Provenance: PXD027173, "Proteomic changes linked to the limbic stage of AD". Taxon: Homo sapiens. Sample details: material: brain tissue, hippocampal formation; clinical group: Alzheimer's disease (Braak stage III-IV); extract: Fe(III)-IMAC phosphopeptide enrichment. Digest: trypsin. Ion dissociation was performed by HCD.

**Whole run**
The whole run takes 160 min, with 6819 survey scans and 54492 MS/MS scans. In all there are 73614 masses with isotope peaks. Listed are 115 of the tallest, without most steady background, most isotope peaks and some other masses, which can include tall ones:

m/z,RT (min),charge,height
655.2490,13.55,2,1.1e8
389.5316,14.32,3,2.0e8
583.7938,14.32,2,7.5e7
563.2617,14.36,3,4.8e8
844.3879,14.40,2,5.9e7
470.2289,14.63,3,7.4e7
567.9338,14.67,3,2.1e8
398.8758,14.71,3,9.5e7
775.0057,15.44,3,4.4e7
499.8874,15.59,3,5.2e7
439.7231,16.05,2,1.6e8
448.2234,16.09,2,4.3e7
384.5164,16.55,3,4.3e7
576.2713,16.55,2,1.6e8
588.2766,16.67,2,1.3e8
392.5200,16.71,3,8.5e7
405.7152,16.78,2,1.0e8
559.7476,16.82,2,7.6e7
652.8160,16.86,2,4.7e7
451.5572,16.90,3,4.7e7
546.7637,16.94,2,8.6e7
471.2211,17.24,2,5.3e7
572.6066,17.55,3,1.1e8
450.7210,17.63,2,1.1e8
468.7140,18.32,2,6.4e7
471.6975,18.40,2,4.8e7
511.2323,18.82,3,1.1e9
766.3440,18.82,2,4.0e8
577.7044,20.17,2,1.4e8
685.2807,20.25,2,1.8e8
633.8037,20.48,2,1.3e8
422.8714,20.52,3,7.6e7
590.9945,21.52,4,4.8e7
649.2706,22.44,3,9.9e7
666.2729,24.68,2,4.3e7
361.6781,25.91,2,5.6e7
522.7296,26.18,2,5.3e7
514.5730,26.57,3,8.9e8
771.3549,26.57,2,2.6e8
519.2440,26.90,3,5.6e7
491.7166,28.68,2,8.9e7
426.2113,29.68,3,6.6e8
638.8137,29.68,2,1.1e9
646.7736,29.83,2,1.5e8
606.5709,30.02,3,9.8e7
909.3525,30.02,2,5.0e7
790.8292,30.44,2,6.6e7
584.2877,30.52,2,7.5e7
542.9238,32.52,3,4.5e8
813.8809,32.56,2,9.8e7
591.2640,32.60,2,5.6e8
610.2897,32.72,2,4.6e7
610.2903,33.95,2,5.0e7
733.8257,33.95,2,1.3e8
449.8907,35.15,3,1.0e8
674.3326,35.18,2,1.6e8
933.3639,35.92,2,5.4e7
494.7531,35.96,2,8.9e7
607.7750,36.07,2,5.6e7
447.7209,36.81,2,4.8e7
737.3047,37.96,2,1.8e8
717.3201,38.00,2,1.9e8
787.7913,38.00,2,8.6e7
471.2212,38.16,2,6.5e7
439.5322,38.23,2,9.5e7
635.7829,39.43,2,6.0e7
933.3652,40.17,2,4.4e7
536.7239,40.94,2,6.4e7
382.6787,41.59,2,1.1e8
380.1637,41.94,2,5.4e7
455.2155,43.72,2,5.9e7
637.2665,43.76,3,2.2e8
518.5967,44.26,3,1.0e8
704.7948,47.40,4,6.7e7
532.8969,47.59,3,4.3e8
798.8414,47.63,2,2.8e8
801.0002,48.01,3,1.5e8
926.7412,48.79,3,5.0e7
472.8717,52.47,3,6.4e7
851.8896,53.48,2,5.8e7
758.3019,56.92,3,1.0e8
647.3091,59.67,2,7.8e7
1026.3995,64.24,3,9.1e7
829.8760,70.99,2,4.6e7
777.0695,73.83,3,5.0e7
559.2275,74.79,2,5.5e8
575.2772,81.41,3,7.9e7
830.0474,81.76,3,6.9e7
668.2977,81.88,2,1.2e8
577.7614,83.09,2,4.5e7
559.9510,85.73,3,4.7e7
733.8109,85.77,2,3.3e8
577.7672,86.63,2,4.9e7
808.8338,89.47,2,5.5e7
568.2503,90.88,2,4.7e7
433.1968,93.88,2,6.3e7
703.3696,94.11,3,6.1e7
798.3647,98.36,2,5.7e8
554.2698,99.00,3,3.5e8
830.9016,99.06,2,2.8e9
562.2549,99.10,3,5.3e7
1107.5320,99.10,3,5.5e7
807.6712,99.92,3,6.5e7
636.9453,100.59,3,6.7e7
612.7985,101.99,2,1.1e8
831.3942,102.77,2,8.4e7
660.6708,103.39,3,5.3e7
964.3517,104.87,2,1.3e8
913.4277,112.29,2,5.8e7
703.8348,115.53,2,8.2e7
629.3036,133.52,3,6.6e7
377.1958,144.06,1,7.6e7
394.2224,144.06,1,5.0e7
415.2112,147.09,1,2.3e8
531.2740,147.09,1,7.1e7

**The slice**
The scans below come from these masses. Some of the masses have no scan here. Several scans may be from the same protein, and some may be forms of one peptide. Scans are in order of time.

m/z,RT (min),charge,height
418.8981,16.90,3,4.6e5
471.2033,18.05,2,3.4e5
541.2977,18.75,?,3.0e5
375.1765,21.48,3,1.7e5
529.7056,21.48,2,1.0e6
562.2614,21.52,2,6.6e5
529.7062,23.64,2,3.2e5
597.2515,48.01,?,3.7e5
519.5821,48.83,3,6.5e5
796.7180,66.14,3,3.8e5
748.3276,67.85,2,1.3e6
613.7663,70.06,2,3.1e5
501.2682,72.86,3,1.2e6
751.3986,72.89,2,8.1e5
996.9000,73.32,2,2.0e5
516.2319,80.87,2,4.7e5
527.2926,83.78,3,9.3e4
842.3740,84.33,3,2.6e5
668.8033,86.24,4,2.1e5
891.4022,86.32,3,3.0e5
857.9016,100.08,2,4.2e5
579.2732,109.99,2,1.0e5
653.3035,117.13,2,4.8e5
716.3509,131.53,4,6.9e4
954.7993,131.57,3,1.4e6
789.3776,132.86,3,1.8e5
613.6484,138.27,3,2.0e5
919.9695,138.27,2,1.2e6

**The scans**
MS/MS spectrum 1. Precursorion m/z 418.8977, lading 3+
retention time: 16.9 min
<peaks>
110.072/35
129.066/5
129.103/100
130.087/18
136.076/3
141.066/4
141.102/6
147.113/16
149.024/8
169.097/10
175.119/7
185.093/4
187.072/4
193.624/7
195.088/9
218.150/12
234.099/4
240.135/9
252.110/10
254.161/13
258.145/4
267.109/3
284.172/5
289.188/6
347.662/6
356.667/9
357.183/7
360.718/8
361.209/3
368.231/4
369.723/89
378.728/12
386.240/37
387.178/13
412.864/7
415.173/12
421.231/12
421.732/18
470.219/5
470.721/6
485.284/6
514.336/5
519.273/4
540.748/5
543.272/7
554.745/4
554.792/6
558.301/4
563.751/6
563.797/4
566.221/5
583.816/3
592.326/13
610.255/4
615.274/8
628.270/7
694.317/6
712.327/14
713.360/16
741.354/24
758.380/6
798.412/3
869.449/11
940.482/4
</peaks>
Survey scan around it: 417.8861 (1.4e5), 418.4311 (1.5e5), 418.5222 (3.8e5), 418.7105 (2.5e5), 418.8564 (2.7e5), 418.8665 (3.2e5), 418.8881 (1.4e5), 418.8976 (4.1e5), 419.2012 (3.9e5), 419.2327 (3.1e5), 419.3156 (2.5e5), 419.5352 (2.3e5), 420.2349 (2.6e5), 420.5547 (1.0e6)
Sequence: KEKAQEEPPAK
Confidence: good
Assignments:
y1-H2O: 129.103
y1-NH3: 130.087
y1: 147.113
b3^2+: 193.624
y2: 218.150
b2-H2O: 240.135
b2: 258.145
b5-H2O^2+: 284.172
b3-H2O: 368.231
b3: 386.240
b9^2+: 519.273
b10^2+: 554.792
y10^2+: 563.797
y7: 798.412
y8: 869.449
b8: 940.482

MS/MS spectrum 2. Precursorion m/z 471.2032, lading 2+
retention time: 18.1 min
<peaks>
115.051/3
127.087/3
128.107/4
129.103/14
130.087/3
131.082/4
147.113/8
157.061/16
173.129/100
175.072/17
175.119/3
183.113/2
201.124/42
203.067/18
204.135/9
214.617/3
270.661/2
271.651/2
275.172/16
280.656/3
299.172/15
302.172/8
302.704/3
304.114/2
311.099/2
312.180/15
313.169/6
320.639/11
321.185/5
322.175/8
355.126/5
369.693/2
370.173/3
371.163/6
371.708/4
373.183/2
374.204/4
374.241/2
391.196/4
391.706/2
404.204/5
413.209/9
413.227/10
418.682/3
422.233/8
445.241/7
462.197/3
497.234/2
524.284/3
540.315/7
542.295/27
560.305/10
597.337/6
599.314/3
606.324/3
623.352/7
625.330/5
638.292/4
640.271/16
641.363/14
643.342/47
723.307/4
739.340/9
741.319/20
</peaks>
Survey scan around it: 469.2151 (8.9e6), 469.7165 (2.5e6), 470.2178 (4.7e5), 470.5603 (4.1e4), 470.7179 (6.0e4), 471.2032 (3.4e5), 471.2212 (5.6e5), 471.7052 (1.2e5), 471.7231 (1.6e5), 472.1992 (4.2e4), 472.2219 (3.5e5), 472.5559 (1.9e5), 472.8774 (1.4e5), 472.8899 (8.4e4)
Sequence: SDTS[Phospho]PVAGK
Confidence: firm
Assignments:
y1-H2O: 129.103
y1-NH3: 130.087
y1: 147.113
a2: 175.072
b2: 203.067
y2: 204.135
y6-H3PO4^2+: 270.661
y3: 275.172
b3: 304.114
y7-H3PO4^2+: 321.185
y7^2+: 370.173
y4: 374.241
y8-H2O^2+: 418.682
prec-H2O^2+: 462.197
y6-H3PO4: 540.315
y6: 638.292
y7-H3PO4: 641.363
y7: 739.340

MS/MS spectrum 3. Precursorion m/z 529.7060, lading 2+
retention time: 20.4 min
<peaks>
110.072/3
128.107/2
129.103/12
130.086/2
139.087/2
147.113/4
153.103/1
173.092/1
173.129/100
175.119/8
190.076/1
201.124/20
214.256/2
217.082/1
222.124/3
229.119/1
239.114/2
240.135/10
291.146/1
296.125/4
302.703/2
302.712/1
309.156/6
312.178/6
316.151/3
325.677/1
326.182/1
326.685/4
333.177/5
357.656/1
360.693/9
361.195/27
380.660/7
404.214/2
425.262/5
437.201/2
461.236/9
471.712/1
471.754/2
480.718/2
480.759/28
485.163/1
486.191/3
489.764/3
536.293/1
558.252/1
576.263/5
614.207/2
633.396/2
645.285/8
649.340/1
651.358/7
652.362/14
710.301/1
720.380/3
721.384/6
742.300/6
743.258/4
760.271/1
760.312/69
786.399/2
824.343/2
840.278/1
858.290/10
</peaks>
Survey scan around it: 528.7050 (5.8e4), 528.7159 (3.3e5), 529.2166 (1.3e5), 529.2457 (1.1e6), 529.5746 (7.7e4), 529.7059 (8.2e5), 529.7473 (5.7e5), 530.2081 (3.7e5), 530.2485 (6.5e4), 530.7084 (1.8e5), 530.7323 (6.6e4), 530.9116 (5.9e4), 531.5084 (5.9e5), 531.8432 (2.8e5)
Sequence: ISEDET[Phospho]ER
Confidence: tentative
Other possibilities: ISDEET[Phospho]ER (speculative)
Assignments (first sequence):
a2: 173.129
y1: 175.119
b2: 201.124
int SE: 217.082
y6-H3PO4^2+: 380.660
prec-H3PO4^2+: 480.718
y4: 614.207
y6-H3PO4: 760.312
y6-H2O: 840.278
y6: 858.290

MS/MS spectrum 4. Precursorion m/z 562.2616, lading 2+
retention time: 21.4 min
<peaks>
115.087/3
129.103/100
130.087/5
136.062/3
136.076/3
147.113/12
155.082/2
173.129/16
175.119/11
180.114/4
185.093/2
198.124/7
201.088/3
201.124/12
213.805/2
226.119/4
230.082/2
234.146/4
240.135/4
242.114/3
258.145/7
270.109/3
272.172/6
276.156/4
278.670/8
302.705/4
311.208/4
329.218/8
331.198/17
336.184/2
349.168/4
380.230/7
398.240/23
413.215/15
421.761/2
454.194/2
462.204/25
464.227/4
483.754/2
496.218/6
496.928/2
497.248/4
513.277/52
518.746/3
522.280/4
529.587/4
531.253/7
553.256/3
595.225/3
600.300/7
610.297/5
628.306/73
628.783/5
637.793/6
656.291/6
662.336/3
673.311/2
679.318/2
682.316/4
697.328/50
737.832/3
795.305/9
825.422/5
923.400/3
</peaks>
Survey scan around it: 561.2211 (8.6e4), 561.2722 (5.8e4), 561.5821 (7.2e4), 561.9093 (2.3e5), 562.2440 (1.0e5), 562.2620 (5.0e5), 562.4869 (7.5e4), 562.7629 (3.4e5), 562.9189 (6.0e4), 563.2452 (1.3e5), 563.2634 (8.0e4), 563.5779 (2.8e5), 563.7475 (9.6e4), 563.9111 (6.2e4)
Sequence: SLKS[Phospho]PPGSDR
Confidence: firm
Assignments:
int PG: 155.082
a2: 173.129
y1: 175.119
b2: 201.124
int PGS: 242.114
b3-H2O: 311.208
b3: 329.218
y7-H3PO4^2+: 349.168
b4-H3PO4: 398.240
y8-H3PO4^2+: 413.215
int PPGSD: 454.194
y8^2+: 462.204
b4: 496.218
prec-H3PO4^2+: 513.277
y9^2+: 518.746
y5: 531.253
prec-H2O^2+: 553.256
y6-H2O: 610.297
y6: 628.306
y7-H3PO4: 697.328
y7: 795.305
y8-H3PO4: 825.422
y8: 923.400

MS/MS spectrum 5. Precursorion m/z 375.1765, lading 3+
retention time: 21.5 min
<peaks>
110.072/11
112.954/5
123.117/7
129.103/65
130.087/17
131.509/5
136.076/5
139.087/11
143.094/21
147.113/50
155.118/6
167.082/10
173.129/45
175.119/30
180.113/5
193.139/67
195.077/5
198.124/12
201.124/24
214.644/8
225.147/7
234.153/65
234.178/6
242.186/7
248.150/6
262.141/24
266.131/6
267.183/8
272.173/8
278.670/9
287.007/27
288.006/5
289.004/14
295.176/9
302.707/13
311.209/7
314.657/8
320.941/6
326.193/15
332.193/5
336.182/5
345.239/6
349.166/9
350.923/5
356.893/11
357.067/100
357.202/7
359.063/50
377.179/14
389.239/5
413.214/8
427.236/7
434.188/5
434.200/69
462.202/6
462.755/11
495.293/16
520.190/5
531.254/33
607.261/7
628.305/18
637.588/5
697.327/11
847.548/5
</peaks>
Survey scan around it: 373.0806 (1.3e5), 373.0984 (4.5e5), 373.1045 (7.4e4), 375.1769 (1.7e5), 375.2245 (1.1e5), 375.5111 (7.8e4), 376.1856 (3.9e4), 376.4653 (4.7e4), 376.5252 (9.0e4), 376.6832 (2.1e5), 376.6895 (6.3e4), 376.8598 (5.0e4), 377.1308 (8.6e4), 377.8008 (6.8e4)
The same neutral mass as scan 4, in a different charge state and at about the same time. Recurring here: scan 4's b2, y1, y5, y6 and y8^2+.
Sequence: SLKS[Phospho]PPGSDR
Confidence: firm
Assignments:
a2: 173.129
y1: 175.119
b2: 201.124
b5-H3PO4^2+: 248.150
y5^2+: 266.131
b3-H2O: 311.209
y6^2+: 314.657
y7-H3PO4^2+: 349.166
y3: 377.179
y8-H3PO4^2+: 413.214
y4: 434.200
y8^2+: 462.202
b5-H3PO4: 495.293
y5: 531.254
y6: 628.305
y7-H3PO4: 697.327

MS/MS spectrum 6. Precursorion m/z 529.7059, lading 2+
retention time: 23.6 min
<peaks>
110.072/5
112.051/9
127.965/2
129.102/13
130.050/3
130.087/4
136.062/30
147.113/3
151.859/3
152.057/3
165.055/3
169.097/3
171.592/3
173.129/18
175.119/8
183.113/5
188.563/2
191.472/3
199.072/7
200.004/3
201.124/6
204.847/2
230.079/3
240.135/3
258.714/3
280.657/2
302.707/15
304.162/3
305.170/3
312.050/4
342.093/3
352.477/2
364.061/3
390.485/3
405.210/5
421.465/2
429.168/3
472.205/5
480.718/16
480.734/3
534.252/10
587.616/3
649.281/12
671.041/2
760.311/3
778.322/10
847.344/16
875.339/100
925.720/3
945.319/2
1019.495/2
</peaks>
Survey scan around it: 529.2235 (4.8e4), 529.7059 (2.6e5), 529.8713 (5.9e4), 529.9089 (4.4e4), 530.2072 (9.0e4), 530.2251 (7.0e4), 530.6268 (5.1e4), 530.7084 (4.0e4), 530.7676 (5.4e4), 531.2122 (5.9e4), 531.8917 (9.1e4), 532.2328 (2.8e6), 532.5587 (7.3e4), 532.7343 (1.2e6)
Sequence: IS[Phospho]EDETER
Confidence: firm
Assignments:
y1: 175.119
b2-H3PO4: 183.113
y2: 304.162
y3: 405.210
prec-H3PO4^2+: 480.718
y4: 534.252
y5: 649.281
y6-H2O: 760.311
y6: 778.322
y7-H3PO4: 847.344
y7: 945.319

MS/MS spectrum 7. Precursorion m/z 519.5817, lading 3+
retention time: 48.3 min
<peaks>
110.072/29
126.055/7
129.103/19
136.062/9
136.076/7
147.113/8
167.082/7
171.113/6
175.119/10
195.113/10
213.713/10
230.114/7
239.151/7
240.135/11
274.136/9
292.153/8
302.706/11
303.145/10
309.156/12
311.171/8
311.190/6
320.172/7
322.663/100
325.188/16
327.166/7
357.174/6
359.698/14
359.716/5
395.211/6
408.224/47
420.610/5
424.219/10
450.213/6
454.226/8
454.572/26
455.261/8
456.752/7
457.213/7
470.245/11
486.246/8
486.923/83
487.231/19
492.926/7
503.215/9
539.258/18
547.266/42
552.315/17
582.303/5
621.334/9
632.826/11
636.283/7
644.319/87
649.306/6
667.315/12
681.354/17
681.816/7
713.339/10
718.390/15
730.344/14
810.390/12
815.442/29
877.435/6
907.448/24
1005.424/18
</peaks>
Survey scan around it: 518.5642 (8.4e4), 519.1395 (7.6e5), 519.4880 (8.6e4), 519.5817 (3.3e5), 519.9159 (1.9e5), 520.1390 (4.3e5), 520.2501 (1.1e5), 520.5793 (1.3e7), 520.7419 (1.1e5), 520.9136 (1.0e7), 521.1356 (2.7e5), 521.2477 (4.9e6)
Sequence: PPTQKPPS[Phospho]PPMSGR
Confidence: firm
Assignments:
y1: 175.119
b2: 195.113
int TQ: 230.114
y5^2+: 274.136
int PTQ-H2O: 309.156
y6^2+: 322.663
b6^2+: 325.188
int PTQ: 327.166
y7-H3PO4^2+: 357.174
b8-H3PO4^2+: 408.224
b4: 424.219
y4: 450.213
y9-H3PO4^2+: 454.226
int PTQK: 455.261
b9-H3PO4^2+: 456.752
b8^2+: 457.213
prec-H3PO4^3+: 486.923
y13^3+: 487.231
y9^2+: 503.215
y5: 547.266
b5: 552.315
y11-H3PO4^2+: 582.303
y12-H3PO4^2+: 632.826
y6: 644.319
y13-H3PO4^2+: 681.354
y12^2+: 681.816
y7-H3PO4: 713.339
y13^2+: 730.344
y8-H3PO4: 810.390
b8-H3PO4: 815.442
y9-H3PO4: 907.448
y9: 1005.424

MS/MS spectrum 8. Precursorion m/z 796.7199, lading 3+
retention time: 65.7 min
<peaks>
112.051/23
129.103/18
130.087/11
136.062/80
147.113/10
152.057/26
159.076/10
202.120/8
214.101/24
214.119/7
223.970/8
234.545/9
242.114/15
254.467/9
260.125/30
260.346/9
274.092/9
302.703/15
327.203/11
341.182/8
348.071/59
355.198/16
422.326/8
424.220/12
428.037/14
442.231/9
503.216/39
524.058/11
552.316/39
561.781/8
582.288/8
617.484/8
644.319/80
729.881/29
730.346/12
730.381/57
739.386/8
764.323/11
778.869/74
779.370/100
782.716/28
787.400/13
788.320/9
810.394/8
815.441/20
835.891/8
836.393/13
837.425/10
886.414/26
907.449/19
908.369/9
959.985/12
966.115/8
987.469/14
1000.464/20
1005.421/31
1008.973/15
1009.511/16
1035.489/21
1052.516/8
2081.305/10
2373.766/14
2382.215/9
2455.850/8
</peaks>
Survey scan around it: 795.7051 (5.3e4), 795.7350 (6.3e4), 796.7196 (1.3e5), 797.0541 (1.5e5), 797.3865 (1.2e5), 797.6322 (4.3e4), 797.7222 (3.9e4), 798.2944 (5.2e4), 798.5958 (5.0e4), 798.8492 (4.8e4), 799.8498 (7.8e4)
Sequence: TGTLSRTNPPTQKPPS[Phospho]PPMSGR picked at isotope +1
Confidence: fair
Other possibilities: TGTLSRTN[Deamidated]PPTQKPPS[Phospho]PPMSGR (speculative)
Assignments (first sequence):
b2: 159.076
b3-H2O: 242.114
b3: 260.125
b4-H2O: 355.198
int PPTQ: 424.220
b5-H2O: 442.231
y9^2+: 503.216
int PPTQK: 552.316
y6: 644.319
y14-H3PO4^2+: 729.881
y13^2+: 730.346
y14-H3PO4^2+ isotope: 730.381
y14^2+: 778.869
y14^2+ isotope: 779.370
y8-H3PO4: 810.394
y15^2+: 835.891
y15^2+ isotope: 836.393
y16-H3PO4^2+: 837.425
y16^2+: 886.414
y9-H3PO4: 907.449
y8: 908.369
y9: 1005.421

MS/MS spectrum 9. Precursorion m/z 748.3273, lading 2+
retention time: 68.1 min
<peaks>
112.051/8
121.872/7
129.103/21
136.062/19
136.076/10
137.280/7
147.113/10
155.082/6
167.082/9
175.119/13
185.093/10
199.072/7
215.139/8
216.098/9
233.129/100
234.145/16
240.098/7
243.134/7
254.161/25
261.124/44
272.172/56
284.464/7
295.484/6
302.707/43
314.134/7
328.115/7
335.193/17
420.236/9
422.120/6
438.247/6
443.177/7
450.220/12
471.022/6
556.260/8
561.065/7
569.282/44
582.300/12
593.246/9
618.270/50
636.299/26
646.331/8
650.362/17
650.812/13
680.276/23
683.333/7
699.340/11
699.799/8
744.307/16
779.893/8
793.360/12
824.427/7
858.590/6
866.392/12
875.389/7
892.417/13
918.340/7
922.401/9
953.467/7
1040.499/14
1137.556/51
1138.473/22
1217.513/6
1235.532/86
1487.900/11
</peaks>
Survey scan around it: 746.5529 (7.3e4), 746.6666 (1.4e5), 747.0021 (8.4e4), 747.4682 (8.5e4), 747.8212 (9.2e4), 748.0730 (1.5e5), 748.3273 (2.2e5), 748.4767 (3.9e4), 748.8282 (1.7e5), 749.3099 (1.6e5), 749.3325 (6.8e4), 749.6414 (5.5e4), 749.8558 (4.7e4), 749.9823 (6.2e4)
Sequence: PYPSEELSGPS[Phospho]PR
Confidence: firm
Assignments:
Imm-Y: 136.076
int GP: 155.082
int PS-H2O: 167.082
y1: 175.119
int PS: 185.093
int EL-CO: 215.139
a2: 233.129
int EL: 243.134
y2-H2O: 254.161
b2: 261.124
y2: 272.172
int PSE: 314.134
y4-H3PO4: 438.247
int PSEE: 443.177
int PSEEL: 556.260
y11-H3PO4^2+: 569.282
y6-H3PO4: 582.300
y5: 593.246
y11^2+: 618.270
y12-H3PO4^2+: 650.812
y6: 680.276
prec-H3PO4^2+: 699.340
y12^2+: 699.799
y7: 793.360
y8-H3PO4: 824.427
y8: 922.401
y9-H3PO4: 953.467
y10-H3PO4: 1040.499
y11-H3PO4: 1137.556
y10: 1138.473
y11-H2O: 1217.513
y11: 1235.532

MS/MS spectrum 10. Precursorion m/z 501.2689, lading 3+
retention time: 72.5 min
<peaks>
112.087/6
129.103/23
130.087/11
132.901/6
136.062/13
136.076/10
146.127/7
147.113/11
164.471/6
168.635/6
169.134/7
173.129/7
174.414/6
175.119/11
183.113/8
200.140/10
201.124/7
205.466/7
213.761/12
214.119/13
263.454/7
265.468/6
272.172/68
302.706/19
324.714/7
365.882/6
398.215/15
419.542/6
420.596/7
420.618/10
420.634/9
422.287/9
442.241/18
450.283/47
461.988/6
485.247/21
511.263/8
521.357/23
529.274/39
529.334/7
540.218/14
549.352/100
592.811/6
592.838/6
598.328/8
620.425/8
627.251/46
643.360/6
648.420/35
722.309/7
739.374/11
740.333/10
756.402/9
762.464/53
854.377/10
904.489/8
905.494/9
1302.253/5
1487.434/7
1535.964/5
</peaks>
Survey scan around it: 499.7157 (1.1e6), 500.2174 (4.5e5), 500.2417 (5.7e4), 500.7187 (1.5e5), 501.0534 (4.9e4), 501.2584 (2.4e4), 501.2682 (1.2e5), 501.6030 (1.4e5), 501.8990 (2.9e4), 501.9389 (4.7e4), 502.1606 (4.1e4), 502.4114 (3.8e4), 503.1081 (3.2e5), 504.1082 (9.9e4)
Sequence: RPPVVVNLSTS[Phospho]PR
Confidence: good
Assignments:
Imm-R-NH3: 112.087
int LS-CO: 173.129
y1: 175.119
int LS-H2O: 183.113
int LS: 201.124
int VN: 214.119
y2: 272.172
b6^2+: 324.714
a4: 422.287
y4-H3PO4: 442.241
b4: 450.283
a5: 521.357
y5-H3PO4: 529.274
y4: 540.218
b5: 549.352
a6: 620.425
y5: 627.251
b6: 648.420
y6: 740.333
y7-H3PO4: 756.402
b7: 762.464
y7: 854.377

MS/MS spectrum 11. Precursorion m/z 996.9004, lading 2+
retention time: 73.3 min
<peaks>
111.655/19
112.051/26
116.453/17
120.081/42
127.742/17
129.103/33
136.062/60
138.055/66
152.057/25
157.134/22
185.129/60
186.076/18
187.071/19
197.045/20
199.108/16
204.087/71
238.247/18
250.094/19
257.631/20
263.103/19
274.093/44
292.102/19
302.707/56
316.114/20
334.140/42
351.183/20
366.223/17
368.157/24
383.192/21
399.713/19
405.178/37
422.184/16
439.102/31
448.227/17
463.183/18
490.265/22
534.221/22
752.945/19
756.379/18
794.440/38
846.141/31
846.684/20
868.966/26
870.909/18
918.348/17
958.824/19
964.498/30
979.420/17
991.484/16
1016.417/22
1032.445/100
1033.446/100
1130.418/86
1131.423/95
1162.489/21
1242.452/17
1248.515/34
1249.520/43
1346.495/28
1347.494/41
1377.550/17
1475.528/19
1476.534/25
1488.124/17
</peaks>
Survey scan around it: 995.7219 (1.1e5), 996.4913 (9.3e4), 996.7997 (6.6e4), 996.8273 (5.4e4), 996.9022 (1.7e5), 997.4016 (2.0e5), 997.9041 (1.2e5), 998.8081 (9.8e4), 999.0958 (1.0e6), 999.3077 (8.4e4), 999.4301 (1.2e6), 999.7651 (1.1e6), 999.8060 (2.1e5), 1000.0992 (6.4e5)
Sequence: IAFDAESEPNNSSGS[Phospho]MEK
Confidence: speculative
Other possibilities: IAFDAESEPNNSS[Phospho]GSMEK (speculative); IAFDAESEPNNS[Phospho]SGSMEK (speculative)
Assignments (first sequence):
Imm-F: 120.081
y1-H2O: 129.103
a2: 157.134
b2: 185.129
int DAE: 316.114
int AFD: 334.140
int AFDA: 405.178
int FDAE: 463.183
y10-H3PO4: 1032.445
y10-H3PO4 isotope: 1033.446
y10: 1130.418
y10 isotope: 1131.423
y11-NH3: 1242.452
y12-H3PO4: 1248.515
y12-H3PO4 isotope: 1249.520
y12: 1346.495
y12 isotope: 1347.494
y13-H3PO4: 1377.550
y13: 1475.528
y13 isotope: 1476.534

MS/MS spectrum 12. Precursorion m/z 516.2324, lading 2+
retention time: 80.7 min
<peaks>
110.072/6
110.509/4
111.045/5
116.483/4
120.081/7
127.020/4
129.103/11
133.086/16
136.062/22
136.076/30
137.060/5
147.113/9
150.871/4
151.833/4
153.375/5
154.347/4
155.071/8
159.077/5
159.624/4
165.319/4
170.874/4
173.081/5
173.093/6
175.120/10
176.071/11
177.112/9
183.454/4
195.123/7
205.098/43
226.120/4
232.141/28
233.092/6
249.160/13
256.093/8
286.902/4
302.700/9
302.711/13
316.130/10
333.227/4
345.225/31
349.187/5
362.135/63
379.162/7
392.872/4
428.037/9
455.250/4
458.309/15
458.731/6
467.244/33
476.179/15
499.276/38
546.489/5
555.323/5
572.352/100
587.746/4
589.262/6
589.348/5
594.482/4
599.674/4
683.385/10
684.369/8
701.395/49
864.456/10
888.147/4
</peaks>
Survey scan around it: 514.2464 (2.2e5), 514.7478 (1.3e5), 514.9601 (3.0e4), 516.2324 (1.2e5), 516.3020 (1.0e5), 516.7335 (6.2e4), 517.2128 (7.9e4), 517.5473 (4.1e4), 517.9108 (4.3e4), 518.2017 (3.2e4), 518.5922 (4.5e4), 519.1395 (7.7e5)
Sequence: S[Phospho]YENLLGR
Confidence: firm
Assignments:
Imm-Y: 136.076
y1: 175.120
y2: 232.141
b2-H3PO4: 233.092
y3: 345.225
b3-H3PO4: 362.135
y4: 458.309
prec-H3PO4^2+: 467.244
b4-H3PO4: 476.179
y5-NH3: 555.323
y5: 572.352
b5-H3PO4: 589.262
y6-H2O: 683.385
y6-NH3: 684.369
y6: 701.395
y7: 864.456

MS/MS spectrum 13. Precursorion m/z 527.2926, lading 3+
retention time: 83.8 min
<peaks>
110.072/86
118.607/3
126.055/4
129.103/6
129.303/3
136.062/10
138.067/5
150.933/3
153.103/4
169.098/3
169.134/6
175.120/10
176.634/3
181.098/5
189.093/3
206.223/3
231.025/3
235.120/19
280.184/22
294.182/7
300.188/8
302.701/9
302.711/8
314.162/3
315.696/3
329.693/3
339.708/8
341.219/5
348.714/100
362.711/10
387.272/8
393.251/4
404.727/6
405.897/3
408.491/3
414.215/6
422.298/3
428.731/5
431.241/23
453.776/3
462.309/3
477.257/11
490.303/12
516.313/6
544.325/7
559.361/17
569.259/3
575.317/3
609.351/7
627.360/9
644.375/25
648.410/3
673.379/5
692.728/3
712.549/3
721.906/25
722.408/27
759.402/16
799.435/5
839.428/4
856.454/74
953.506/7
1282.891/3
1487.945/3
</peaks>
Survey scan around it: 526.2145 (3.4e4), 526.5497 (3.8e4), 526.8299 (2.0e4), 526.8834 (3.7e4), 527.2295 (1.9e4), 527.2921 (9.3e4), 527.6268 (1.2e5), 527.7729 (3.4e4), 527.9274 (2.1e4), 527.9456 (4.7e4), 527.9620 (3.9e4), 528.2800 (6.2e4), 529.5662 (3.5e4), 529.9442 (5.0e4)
Sequence: HPPVLT[Dehydrated]PPDQEVIR
Confidence: good
Assignments:
Imm-H: 110.072
int T[Dehydrated]P-CO: 153.103
y1: 175.120
int T[Dehydrated]P: 181.098
b2: 235.120
int PPV: 294.182
b3-H2O: 314.162
b7^2+: 362.711
y3: 387.272
int PVLT[Dehydrated]: 393.251
y7^2+: 428.731
b4: 431.241
y8^2+: 477.257
int PPVLT[Dehydrated]: 490.303
y4: 516.313
b5: 544.325
int PDQEV: 569.259
y10^2+: 575.317
b6-H2O: 609.351
b6: 627.360
y5: 644.375
y12^2+: 673.379
y13^2+: 721.906
y13^2+ isotope: 722.408
y6: 759.402
y7-NH3: 839.428
y7: 856.454
y8: 953.506

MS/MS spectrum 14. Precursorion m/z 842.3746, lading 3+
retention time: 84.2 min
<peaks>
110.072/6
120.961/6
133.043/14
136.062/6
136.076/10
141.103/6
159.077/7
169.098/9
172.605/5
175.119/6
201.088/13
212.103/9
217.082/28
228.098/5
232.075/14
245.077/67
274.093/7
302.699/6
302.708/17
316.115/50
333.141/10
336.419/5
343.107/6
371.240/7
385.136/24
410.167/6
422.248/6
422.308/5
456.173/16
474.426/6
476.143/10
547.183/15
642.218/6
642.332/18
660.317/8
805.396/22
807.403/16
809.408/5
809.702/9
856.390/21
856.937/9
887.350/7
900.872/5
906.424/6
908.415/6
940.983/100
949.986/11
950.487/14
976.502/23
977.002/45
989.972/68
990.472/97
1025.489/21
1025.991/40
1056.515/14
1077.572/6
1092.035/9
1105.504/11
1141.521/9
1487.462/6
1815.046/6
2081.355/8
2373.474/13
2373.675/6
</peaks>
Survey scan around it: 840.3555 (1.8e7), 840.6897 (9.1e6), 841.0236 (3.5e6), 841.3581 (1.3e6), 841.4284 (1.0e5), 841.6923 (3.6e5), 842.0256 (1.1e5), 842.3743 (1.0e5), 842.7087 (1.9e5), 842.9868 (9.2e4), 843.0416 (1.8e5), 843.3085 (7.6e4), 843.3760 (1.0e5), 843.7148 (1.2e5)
Sequence: DEAC[Carbamidomethyl]APAVGALRPC[Carbamidomethyl]AT[Phospho]YPQQNR
Confidence: good
Assignments:
Imm-C(cam): 133.043
Imm-Y: 136.076
int AP-CO: 141.103
int AP: 169.098
y1: 175.119
int EA: 201.088
a2: 217.082
int AC[Carbamidomethyl]: 232.075
b2: 245.077
b3: 316.115
b4: 476.143
b5: 547.183
y5: 642.332
y6: 805.396
y14-H3PO4^2+: 807.403
y14^2+: 856.390
y15-H3PO4^2+: 856.937
y17-H3PO4^2+: 940.983
y18-H3PO4^2+: 976.502
y18-H3PO4^2+ isotope: 977.002
y17^2+: 989.972
y17^2+ isotope: 990.472
y18^2+: 1025.489
y18^2+ isotope: 1025.991
y19-H3PO4^2+: 1056.515
y20-H3PO4^2+: 1092.035
y19^2+: 1105.504

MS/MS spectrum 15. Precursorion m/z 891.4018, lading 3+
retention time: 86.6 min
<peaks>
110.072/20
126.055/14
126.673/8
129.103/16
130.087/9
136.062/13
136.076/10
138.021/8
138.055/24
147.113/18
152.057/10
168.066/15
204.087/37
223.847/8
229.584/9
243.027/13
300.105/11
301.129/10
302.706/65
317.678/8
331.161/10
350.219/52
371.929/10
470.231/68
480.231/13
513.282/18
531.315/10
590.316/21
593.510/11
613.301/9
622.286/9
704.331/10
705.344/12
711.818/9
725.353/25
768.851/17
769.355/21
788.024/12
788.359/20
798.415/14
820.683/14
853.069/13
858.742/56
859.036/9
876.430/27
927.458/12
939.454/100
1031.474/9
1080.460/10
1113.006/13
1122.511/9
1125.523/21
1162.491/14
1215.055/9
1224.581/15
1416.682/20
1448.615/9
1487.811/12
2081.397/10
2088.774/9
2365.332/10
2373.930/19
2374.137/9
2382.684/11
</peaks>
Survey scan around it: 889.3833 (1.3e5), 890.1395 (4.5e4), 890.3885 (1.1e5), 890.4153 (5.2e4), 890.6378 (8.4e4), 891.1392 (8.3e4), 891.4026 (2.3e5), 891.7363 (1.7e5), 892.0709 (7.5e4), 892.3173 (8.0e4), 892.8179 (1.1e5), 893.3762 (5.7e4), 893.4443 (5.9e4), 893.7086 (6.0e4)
Sequence: VLHYGDLEES[Phospho]PQGEVPHDSLQDK
Confidence: firm
Assignments:
Imm-H: 110.072
y1-H2O: 129.103
y1-NH3: 130.087
Imm-Y: 136.076
y1: 147.113
int HY: 301.129
b3: 350.219
y8^2+: 470.231
b4: 513.282
y5: 590.316
b13-H3PO4^2+: 704.331
y6: 705.344
y13^2+: 725.353
b14-H3PO4^2+: 768.851
b14-H3PO4^2+ isotope: 769.355
b7: 798.415
y21^3+: 820.683
prec-H3PO4^3+: 858.742
b8: 927.458
y8: 939.454
y19-H3PO4^2+: 1031.474
y19^2+: 1080.460
y20-H3PO4^2+: 1113.006
b10-H3PO4: 1125.523
y11: 1224.581
b12: 1448.615

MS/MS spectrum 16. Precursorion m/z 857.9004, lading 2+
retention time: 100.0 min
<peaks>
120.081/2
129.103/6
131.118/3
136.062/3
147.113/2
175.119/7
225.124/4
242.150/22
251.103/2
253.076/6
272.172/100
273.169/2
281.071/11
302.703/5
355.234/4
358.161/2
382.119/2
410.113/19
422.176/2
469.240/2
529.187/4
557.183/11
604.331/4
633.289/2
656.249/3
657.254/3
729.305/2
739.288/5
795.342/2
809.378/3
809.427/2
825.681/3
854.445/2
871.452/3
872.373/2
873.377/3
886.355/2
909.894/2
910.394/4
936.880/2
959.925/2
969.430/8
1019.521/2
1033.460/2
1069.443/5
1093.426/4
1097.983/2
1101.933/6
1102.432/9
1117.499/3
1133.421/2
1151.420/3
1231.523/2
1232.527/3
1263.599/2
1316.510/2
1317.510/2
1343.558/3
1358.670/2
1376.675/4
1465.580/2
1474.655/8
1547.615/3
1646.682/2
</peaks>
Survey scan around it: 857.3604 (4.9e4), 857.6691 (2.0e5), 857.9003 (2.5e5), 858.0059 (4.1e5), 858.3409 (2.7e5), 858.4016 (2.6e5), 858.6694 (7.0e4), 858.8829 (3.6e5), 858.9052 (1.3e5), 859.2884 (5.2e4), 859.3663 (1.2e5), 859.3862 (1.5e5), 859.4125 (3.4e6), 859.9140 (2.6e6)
Sequence: IQLEDFPTS[Phospho]PTSTAK
Confidence: good
Other possibilities: IQLEDFPT[Phospho]SPTSTAK (speculative)
Assignments (first sequence):
Imm-F: 120.081
y1-H2O: 129.103
y1: 147.113
b2-NH3: 225.124
b2: 242.150
b3: 355.234
y6: 604.331
y9-H3PO4: 871.452
y8: 872.373
y9: 969.430
y11: 1231.523

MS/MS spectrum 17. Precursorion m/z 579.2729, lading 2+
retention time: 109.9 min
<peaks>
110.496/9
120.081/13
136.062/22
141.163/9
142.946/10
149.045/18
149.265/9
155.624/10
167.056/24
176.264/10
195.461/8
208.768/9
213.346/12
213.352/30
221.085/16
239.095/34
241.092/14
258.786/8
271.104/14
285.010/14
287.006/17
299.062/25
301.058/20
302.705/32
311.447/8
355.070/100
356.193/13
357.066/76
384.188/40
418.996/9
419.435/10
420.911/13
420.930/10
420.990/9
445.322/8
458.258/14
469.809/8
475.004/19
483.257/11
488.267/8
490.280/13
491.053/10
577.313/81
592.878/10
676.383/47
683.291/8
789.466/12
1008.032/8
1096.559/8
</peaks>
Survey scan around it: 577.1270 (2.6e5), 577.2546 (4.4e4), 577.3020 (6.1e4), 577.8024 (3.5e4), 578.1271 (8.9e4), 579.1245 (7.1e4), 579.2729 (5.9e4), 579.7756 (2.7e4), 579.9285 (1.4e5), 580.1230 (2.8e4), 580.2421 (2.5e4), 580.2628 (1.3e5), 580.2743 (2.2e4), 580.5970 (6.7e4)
Sequence: SGGS[Phospho]LVSMLAR
Confidence: good
Assignments:
b4-H3PO4: 271.104
b5-H3PO4: 384.188
y9-H3PO4^2+: 458.258
b6-H3PO4: 483.257
y4: 490.280
y5: 577.313
y6: 676.383
y7: 789.466

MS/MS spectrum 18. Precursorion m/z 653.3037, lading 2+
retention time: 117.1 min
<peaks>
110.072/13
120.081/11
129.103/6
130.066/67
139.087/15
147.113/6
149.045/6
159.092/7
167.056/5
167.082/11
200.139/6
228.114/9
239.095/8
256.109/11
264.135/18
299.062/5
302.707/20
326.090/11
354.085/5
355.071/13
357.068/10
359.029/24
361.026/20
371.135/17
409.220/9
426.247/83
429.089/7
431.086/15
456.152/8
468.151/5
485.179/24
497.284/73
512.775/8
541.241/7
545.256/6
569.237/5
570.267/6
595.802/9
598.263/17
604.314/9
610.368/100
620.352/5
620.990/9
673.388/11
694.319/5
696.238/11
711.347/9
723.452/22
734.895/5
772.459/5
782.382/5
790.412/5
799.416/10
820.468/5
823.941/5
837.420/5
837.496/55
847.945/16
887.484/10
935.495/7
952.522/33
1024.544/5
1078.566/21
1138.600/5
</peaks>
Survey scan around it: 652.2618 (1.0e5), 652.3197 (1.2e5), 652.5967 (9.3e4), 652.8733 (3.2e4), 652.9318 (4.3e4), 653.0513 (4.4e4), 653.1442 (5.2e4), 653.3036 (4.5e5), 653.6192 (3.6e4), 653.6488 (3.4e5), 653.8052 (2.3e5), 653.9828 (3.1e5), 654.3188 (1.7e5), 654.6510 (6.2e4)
Sequence: S[Phospho]WDNILAPGPR
Confidence: firm
Assignments:
Imm-W: 159.092
b2-H3PO4: 256.109
a2: 326.090
b2: 354.085
b3-H3PO4: 371.135
y4-NH3: 409.220
y4: 426.247
b4-H3PO4: 485.179
y5: 497.284
b5-H3PO4: 598.263
prec-H3PO4^2+: 604.314
y6: 610.368
b5: 696.238
b6-H3PO4: 711.347
y7: 723.452
b7-H3PO4: 782.382
y8-NH3: 820.468
y8: 837.496
y9-NH3: 935.495
y9: 952.522
y10: 1138.600

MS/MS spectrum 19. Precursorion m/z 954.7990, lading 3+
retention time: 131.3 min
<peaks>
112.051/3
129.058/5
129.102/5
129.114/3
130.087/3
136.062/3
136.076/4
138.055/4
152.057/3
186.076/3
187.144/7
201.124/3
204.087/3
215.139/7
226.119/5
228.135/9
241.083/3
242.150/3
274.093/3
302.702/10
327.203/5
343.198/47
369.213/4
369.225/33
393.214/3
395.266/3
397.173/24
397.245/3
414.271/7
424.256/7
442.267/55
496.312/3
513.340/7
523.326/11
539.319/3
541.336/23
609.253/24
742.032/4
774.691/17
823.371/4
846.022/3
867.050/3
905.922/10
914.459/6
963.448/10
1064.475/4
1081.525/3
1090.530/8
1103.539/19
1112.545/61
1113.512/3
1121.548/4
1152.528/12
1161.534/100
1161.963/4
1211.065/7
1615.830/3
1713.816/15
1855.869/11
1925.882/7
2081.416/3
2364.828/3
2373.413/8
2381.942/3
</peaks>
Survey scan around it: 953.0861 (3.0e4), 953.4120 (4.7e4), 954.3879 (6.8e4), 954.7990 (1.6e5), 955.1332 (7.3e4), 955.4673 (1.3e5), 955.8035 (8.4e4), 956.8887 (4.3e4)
Sequence: TLQVVPPSDPDPLLASWHGGTGTS[Phospho]PPR
Confidence: tentative
Other possibilities: TLQVVPPSDPDPLLAS[Phospho]WHGGTGTSPPR (speculative); TLQVVPPSDPDPLLASWHGGTGT[Phospho]SPPR (speculative); TLQVVPPSDPDPLLASWHGGT[Phospho]GTSPPR (speculative)
Assignments (first sequence):
Imm-R: 129.114
a2: 187.144
b2: 215.139
int QV: 228.135
int LQ: 242.150
int QVV: 327.203
b3: 343.198
y3: 369.225
int PLLA: 395.266
int PPSD: 397.173
a4: 414.271
b4-H2O: 424.256
b4: 442.267
a5: 513.340
b5-H2O: 523.326
b5: 541.336
int PPSDPD: 609.253
y17-H2O^2+: 905.922
y18-H3PO4^2+: 914.459
y18^2+: 963.448
y20^2+: 1064.475
y22-H3PO4^2+: 1112.545
y22-H2O^2+: 1152.528
y22^2+: 1161.534
y23^2+: 1211.065
y16-H3PO4: 1615.830
y16: 1713.816
y18: 1925.882

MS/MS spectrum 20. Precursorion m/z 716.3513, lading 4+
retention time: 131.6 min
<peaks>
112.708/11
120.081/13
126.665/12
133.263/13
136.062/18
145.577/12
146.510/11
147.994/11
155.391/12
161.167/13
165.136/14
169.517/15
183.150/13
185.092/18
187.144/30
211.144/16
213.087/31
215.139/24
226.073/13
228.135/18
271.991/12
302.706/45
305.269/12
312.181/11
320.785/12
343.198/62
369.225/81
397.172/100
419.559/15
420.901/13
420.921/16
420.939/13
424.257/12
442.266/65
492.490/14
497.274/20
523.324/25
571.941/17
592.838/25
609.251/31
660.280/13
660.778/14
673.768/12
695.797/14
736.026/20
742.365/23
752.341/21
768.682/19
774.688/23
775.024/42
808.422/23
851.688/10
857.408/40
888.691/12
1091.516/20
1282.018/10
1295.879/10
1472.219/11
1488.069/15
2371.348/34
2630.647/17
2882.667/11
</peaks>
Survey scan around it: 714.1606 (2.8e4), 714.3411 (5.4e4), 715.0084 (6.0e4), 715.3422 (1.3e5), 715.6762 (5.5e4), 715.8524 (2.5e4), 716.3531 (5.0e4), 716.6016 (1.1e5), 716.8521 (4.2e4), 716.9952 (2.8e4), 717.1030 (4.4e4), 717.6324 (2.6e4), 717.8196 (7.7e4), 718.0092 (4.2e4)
Sequence: TLQVVPPSDPDPLLAS[Phospho]WHGGTGTSPPR
Confidence: tentative
Other possibilities: TLQVVPPSDPDPLLASWHGGTGTS[Phospho]PPR (speculative); TLQVVPPSDPDPLLASWHGGT[Phospho]GTSPPR (speculative); TLQVVPPSDPDPLLASWHGGTGT[Phospho]SPPR (speculative)
Assignments (first sequence):
a2: 187.144
b2: 215.139
b3: 343.198
y3: 369.225
int PPSD: 397.172
b4-H2O: 424.257
b4: 442.266
b5-H2O: 523.324
y16^3+: 571.941
int PPSDPD: 609.251
y12^2+: 660.280
y12^2+ isotope: 660.778
y13^2+: 695.797
y14^2+: 752.341
y22^3+: 774.688
y22^3+ isotope: 775.024
y16-H3PO4^2+: 808.422
y16^2+: 857.408

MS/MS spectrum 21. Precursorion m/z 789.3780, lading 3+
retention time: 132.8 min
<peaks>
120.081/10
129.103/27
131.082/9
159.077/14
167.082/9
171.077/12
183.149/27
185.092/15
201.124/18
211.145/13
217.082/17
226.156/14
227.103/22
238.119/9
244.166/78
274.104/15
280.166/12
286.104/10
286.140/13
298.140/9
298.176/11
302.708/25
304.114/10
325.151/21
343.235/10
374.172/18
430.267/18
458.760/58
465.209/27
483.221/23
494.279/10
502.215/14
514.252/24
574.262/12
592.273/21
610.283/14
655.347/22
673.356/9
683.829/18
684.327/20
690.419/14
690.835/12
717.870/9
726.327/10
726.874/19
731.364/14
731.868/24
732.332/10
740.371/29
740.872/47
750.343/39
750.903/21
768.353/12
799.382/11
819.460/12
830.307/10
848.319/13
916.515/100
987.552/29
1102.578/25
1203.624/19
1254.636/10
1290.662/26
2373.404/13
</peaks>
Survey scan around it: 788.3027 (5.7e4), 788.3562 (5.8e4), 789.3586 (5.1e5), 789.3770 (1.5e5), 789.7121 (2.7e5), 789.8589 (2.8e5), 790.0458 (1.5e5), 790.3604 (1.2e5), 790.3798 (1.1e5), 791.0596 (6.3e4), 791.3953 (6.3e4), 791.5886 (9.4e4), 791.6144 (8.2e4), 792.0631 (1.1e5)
Sequence: SAPS[Phospho]SAPSTPLSTDAPEFLSVPK
Confidence: speculative
Other possibilities: SAPSS[Phospho]APSTPLSTDAPEFLSVPK (speculative); SAPSSAPS[Phospho]TPLSTDAPEFLSVPK (speculative); SAPSSAPST[Phospho]PLSTDAPEFLSVPK (speculative)
Assignments (first sequence):
Imm-F: 120.081
y1-H2O: 129.103
a2: 131.082
b2: 159.077
int PS-H2O: 167.082
int PL-CO: 183.149
int PS: 185.092
int LS: 201.124
int PL: 211.145
int TD: 217.082
y2-H2O: 226.156
int PE: 227.103
b3-H2O: 238.119
y2: 244.166
int PLS-H2O: 280.166
int STD-H2O: 286.104
int PST: 286.140
int APE: 298.140
int PLS: 298.176
int STD: 304.114
b4-H3PO4: 325.151
y3: 343.235
int PEF: 374.172
y4: 430.267
y8^2+: 458.760
b6-H3PO4: 483.221
y9^2+: 494.279
int PLSTD: 514.252
int PEFLSV: 673.356
y6: 690.419
y14^2+: 750.903
b9-H3PO4: 768.353
y7: 819.460
b9-H2O: 848.319
y8: 916.515
y9: 987.552
y10: 1102.578
y11: 1203.624
y12: 1290.662

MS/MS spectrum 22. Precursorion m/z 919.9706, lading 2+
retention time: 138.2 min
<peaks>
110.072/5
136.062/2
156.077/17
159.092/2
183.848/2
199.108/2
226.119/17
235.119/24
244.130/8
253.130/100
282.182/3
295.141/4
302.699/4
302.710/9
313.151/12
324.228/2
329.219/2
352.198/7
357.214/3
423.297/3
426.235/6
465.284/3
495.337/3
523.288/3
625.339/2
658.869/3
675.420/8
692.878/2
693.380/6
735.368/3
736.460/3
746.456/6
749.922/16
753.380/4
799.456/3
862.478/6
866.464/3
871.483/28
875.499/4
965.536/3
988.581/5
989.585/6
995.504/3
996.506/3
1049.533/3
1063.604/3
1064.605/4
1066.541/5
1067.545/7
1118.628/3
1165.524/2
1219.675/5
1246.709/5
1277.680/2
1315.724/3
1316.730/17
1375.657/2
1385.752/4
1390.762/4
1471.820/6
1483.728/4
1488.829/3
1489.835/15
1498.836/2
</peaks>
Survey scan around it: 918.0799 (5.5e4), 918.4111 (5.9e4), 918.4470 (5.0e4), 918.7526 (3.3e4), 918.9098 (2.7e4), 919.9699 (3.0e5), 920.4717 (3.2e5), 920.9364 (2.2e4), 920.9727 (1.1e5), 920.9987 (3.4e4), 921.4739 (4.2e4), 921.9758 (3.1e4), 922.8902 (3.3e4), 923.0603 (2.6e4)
Sequence: GSVIS[Phospho]PTELEAPILVPH
Confidence: firm
Assignments:
Imm-H: 110.072
y1: 156.077
int PT: 199.108
b3-H2O: 226.119
y2-H2O: 235.119
b3: 244.130
y2: 253.130
int API: 282.182
int PIL: 324.228
a4: 329.219
y3: 352.198
b4: 357.214
int PILV: 423.297
b5-H3PO4: 426.235
y4: 465.284
b6-H3PO4: 523.288
y6: 675.420
y13-H3PO4^2+: 692.878
y7: 746.456
b8-H3PO4: 753.380
b9-H3PO4: 866.464
y8: 875.499
y9: 988.581
y9 isotope: 989.585
b10-H3PO4: 995.504
b10-H3PO4 isotope: 996.506
b11-H3PO4: 1066.541
b11-H3PO4 isotope: 1067.545
y12: 1315.724
b15-H3PO4: 1488.829

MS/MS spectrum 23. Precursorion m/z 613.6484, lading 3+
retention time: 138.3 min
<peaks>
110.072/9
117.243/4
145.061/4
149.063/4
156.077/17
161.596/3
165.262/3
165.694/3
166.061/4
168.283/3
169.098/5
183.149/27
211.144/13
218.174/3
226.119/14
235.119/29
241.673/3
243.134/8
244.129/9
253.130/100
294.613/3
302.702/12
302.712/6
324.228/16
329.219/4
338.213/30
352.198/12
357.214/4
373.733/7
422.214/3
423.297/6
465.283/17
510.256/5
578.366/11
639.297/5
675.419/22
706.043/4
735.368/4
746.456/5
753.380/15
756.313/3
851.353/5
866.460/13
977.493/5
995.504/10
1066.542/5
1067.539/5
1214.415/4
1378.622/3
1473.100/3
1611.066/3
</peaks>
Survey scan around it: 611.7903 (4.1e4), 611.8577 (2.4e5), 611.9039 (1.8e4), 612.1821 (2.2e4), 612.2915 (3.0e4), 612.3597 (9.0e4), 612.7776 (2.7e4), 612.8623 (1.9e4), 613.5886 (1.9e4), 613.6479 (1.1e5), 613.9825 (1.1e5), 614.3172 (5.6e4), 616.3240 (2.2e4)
The same neutral mass as scan 22, in a different charge state and at about the same time. The peaks in common include scan 22's b3, b4, y1, y2, y3, y4, y6 and y7.
Sequence: GSVIS[Phospho]PTELEAPILVPH
Confidence: good
Other possibilities: GSVISPT[Phospho]ELEAPILVPH (speculative)
Assignments (first sequence):
Imm-H: 110.072
b2: 145.061
y1: 156.077
int AP: 169.098
int PI-CO: 183.149
int PI: 211.144
b3-H2O: 226.119
y2-H2O: 235.119
int EL: 243.134
b3: 244.129
y2: 253.130
int PIL: 324.228
a4: 329.219
y6^2+: 338.213
y3: 352.198
b4: 357.214
y7^2+: 373.733
int PILV: 423.297
y4: 465.283
y5: 578.366
y6: 675.419
y7: 746.456
b8-H3PO4: 753.380
b8: 851.353
b9-H3PO4: 866.460
b10-H3PO4: 995.504
b11-H3PO4: 1066.542
b11-H3PO4 isotope: 1067.539

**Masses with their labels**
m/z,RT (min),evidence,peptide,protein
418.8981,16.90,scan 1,KEKAQEEPPAK,ACIN1
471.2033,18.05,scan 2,SDTS[Phospho]PVAGK,SYTL5
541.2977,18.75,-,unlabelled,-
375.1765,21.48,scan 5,SLKS[Phospho]PPGSDR,SYTL5
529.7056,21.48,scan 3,ISEDET[Phospho]ER (uncertain),"ACIN1, if the peptide is right"
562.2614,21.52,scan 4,SLKS[Phospho]PPGSDR,SYTL5
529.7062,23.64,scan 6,IS[Phospho]EDETER,ACIN1
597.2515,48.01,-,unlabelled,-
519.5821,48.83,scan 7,PPTQKPPS[Phospho]PPMSGR,ABI1
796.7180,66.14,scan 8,TGTLSRTNPPTQKPPS[Phospho]PPMSGR picked at isotope +1 (uncertain),ABI1
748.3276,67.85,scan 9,PYPSEELSGPS[Phospho]PR,AJM1
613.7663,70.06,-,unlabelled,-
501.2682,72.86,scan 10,RPPVVVNLSTS[Phospho]PR,AJM1
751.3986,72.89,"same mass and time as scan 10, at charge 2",RPPVVVNLSTS[Phospho]PR,AJM1
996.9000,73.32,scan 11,IAFDAESEPNNSSGS[Phospho]MEK (only a guess),"ELMO1, if the peptide is right"
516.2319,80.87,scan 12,S[Phospho]YENLLGR,AJM1
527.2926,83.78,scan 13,HPPVLT[Dehydrated]PPDQEVIR,PRKCB
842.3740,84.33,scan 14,DEAC[Carbamidomethyl]APAVGALRPC[Carbamidomethyl]AT[Phospho]YPQQNR,OTUD7A
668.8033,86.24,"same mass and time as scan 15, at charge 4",VLHYGDLEES[Phospho]PQGEVPHDSLQDK,ELMO1
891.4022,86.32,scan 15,VLHYGDLEES[Phospho]PQGEVPHDSLQDK,ELMO1
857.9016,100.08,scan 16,IQLEDFPTS[Phospho]PTSTAK (site uncertain),BLTP1
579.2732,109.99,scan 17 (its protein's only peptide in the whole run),SGGS[Phospho]LVSMLAR,PGLS (rests on one peptide)
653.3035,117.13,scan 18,S[Phospho]WDNILAPGPR,AJM1
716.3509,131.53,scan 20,TLQVVPPSDPDPLLAS[Phospho]WHGGTGTSPPR (site uncertain),AJM1
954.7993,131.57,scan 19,TLQVVPPSDPDPLLASWHGGTGTS[Phospho]PPR (site uncertain),AJM1
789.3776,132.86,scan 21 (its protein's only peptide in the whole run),SAPS[Phospho]SAPSTPLSTDAPEFLSVPK (site uncertain),PITPNC1 (rests on one peptide)
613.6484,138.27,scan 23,GSVIS[Phospho]PTELEAPILVPH (site uncertain),VPS52
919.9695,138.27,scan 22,GSVIS[Phospho]PTELEAPILVPH,VPS52

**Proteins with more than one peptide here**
- Scans 1 and 6: 2 peptides of Apoptotic chromatin condensation inducer in the nucleus (ACIN1, Q9UKV3). These scans cover residues 897-904 and 1199-1209 of its 1341 residues. Scan 3 may belong here too.
- Scans 2, 4 and 5: 2 peptides of Synaptotagmin-like protein 5 (SYTL5, Q8TDW5). These scans cover residues 166-174 and 221-230 of its 730 residues.
- Scans 7 and 8: 2 peptides of Abl interactor 1 (ABI1, Q8IZP0). These scans cover residues 168-189 of its 508 residues.
- Scans 9, 10, 12, 18, 19 and 20: 5 peptides of Apical junction component 1 homolog (AJM1, C9J069). These scans cover residues 309-321, 411-437, 448-458, 468-475 and 489-501 of its 976 residues.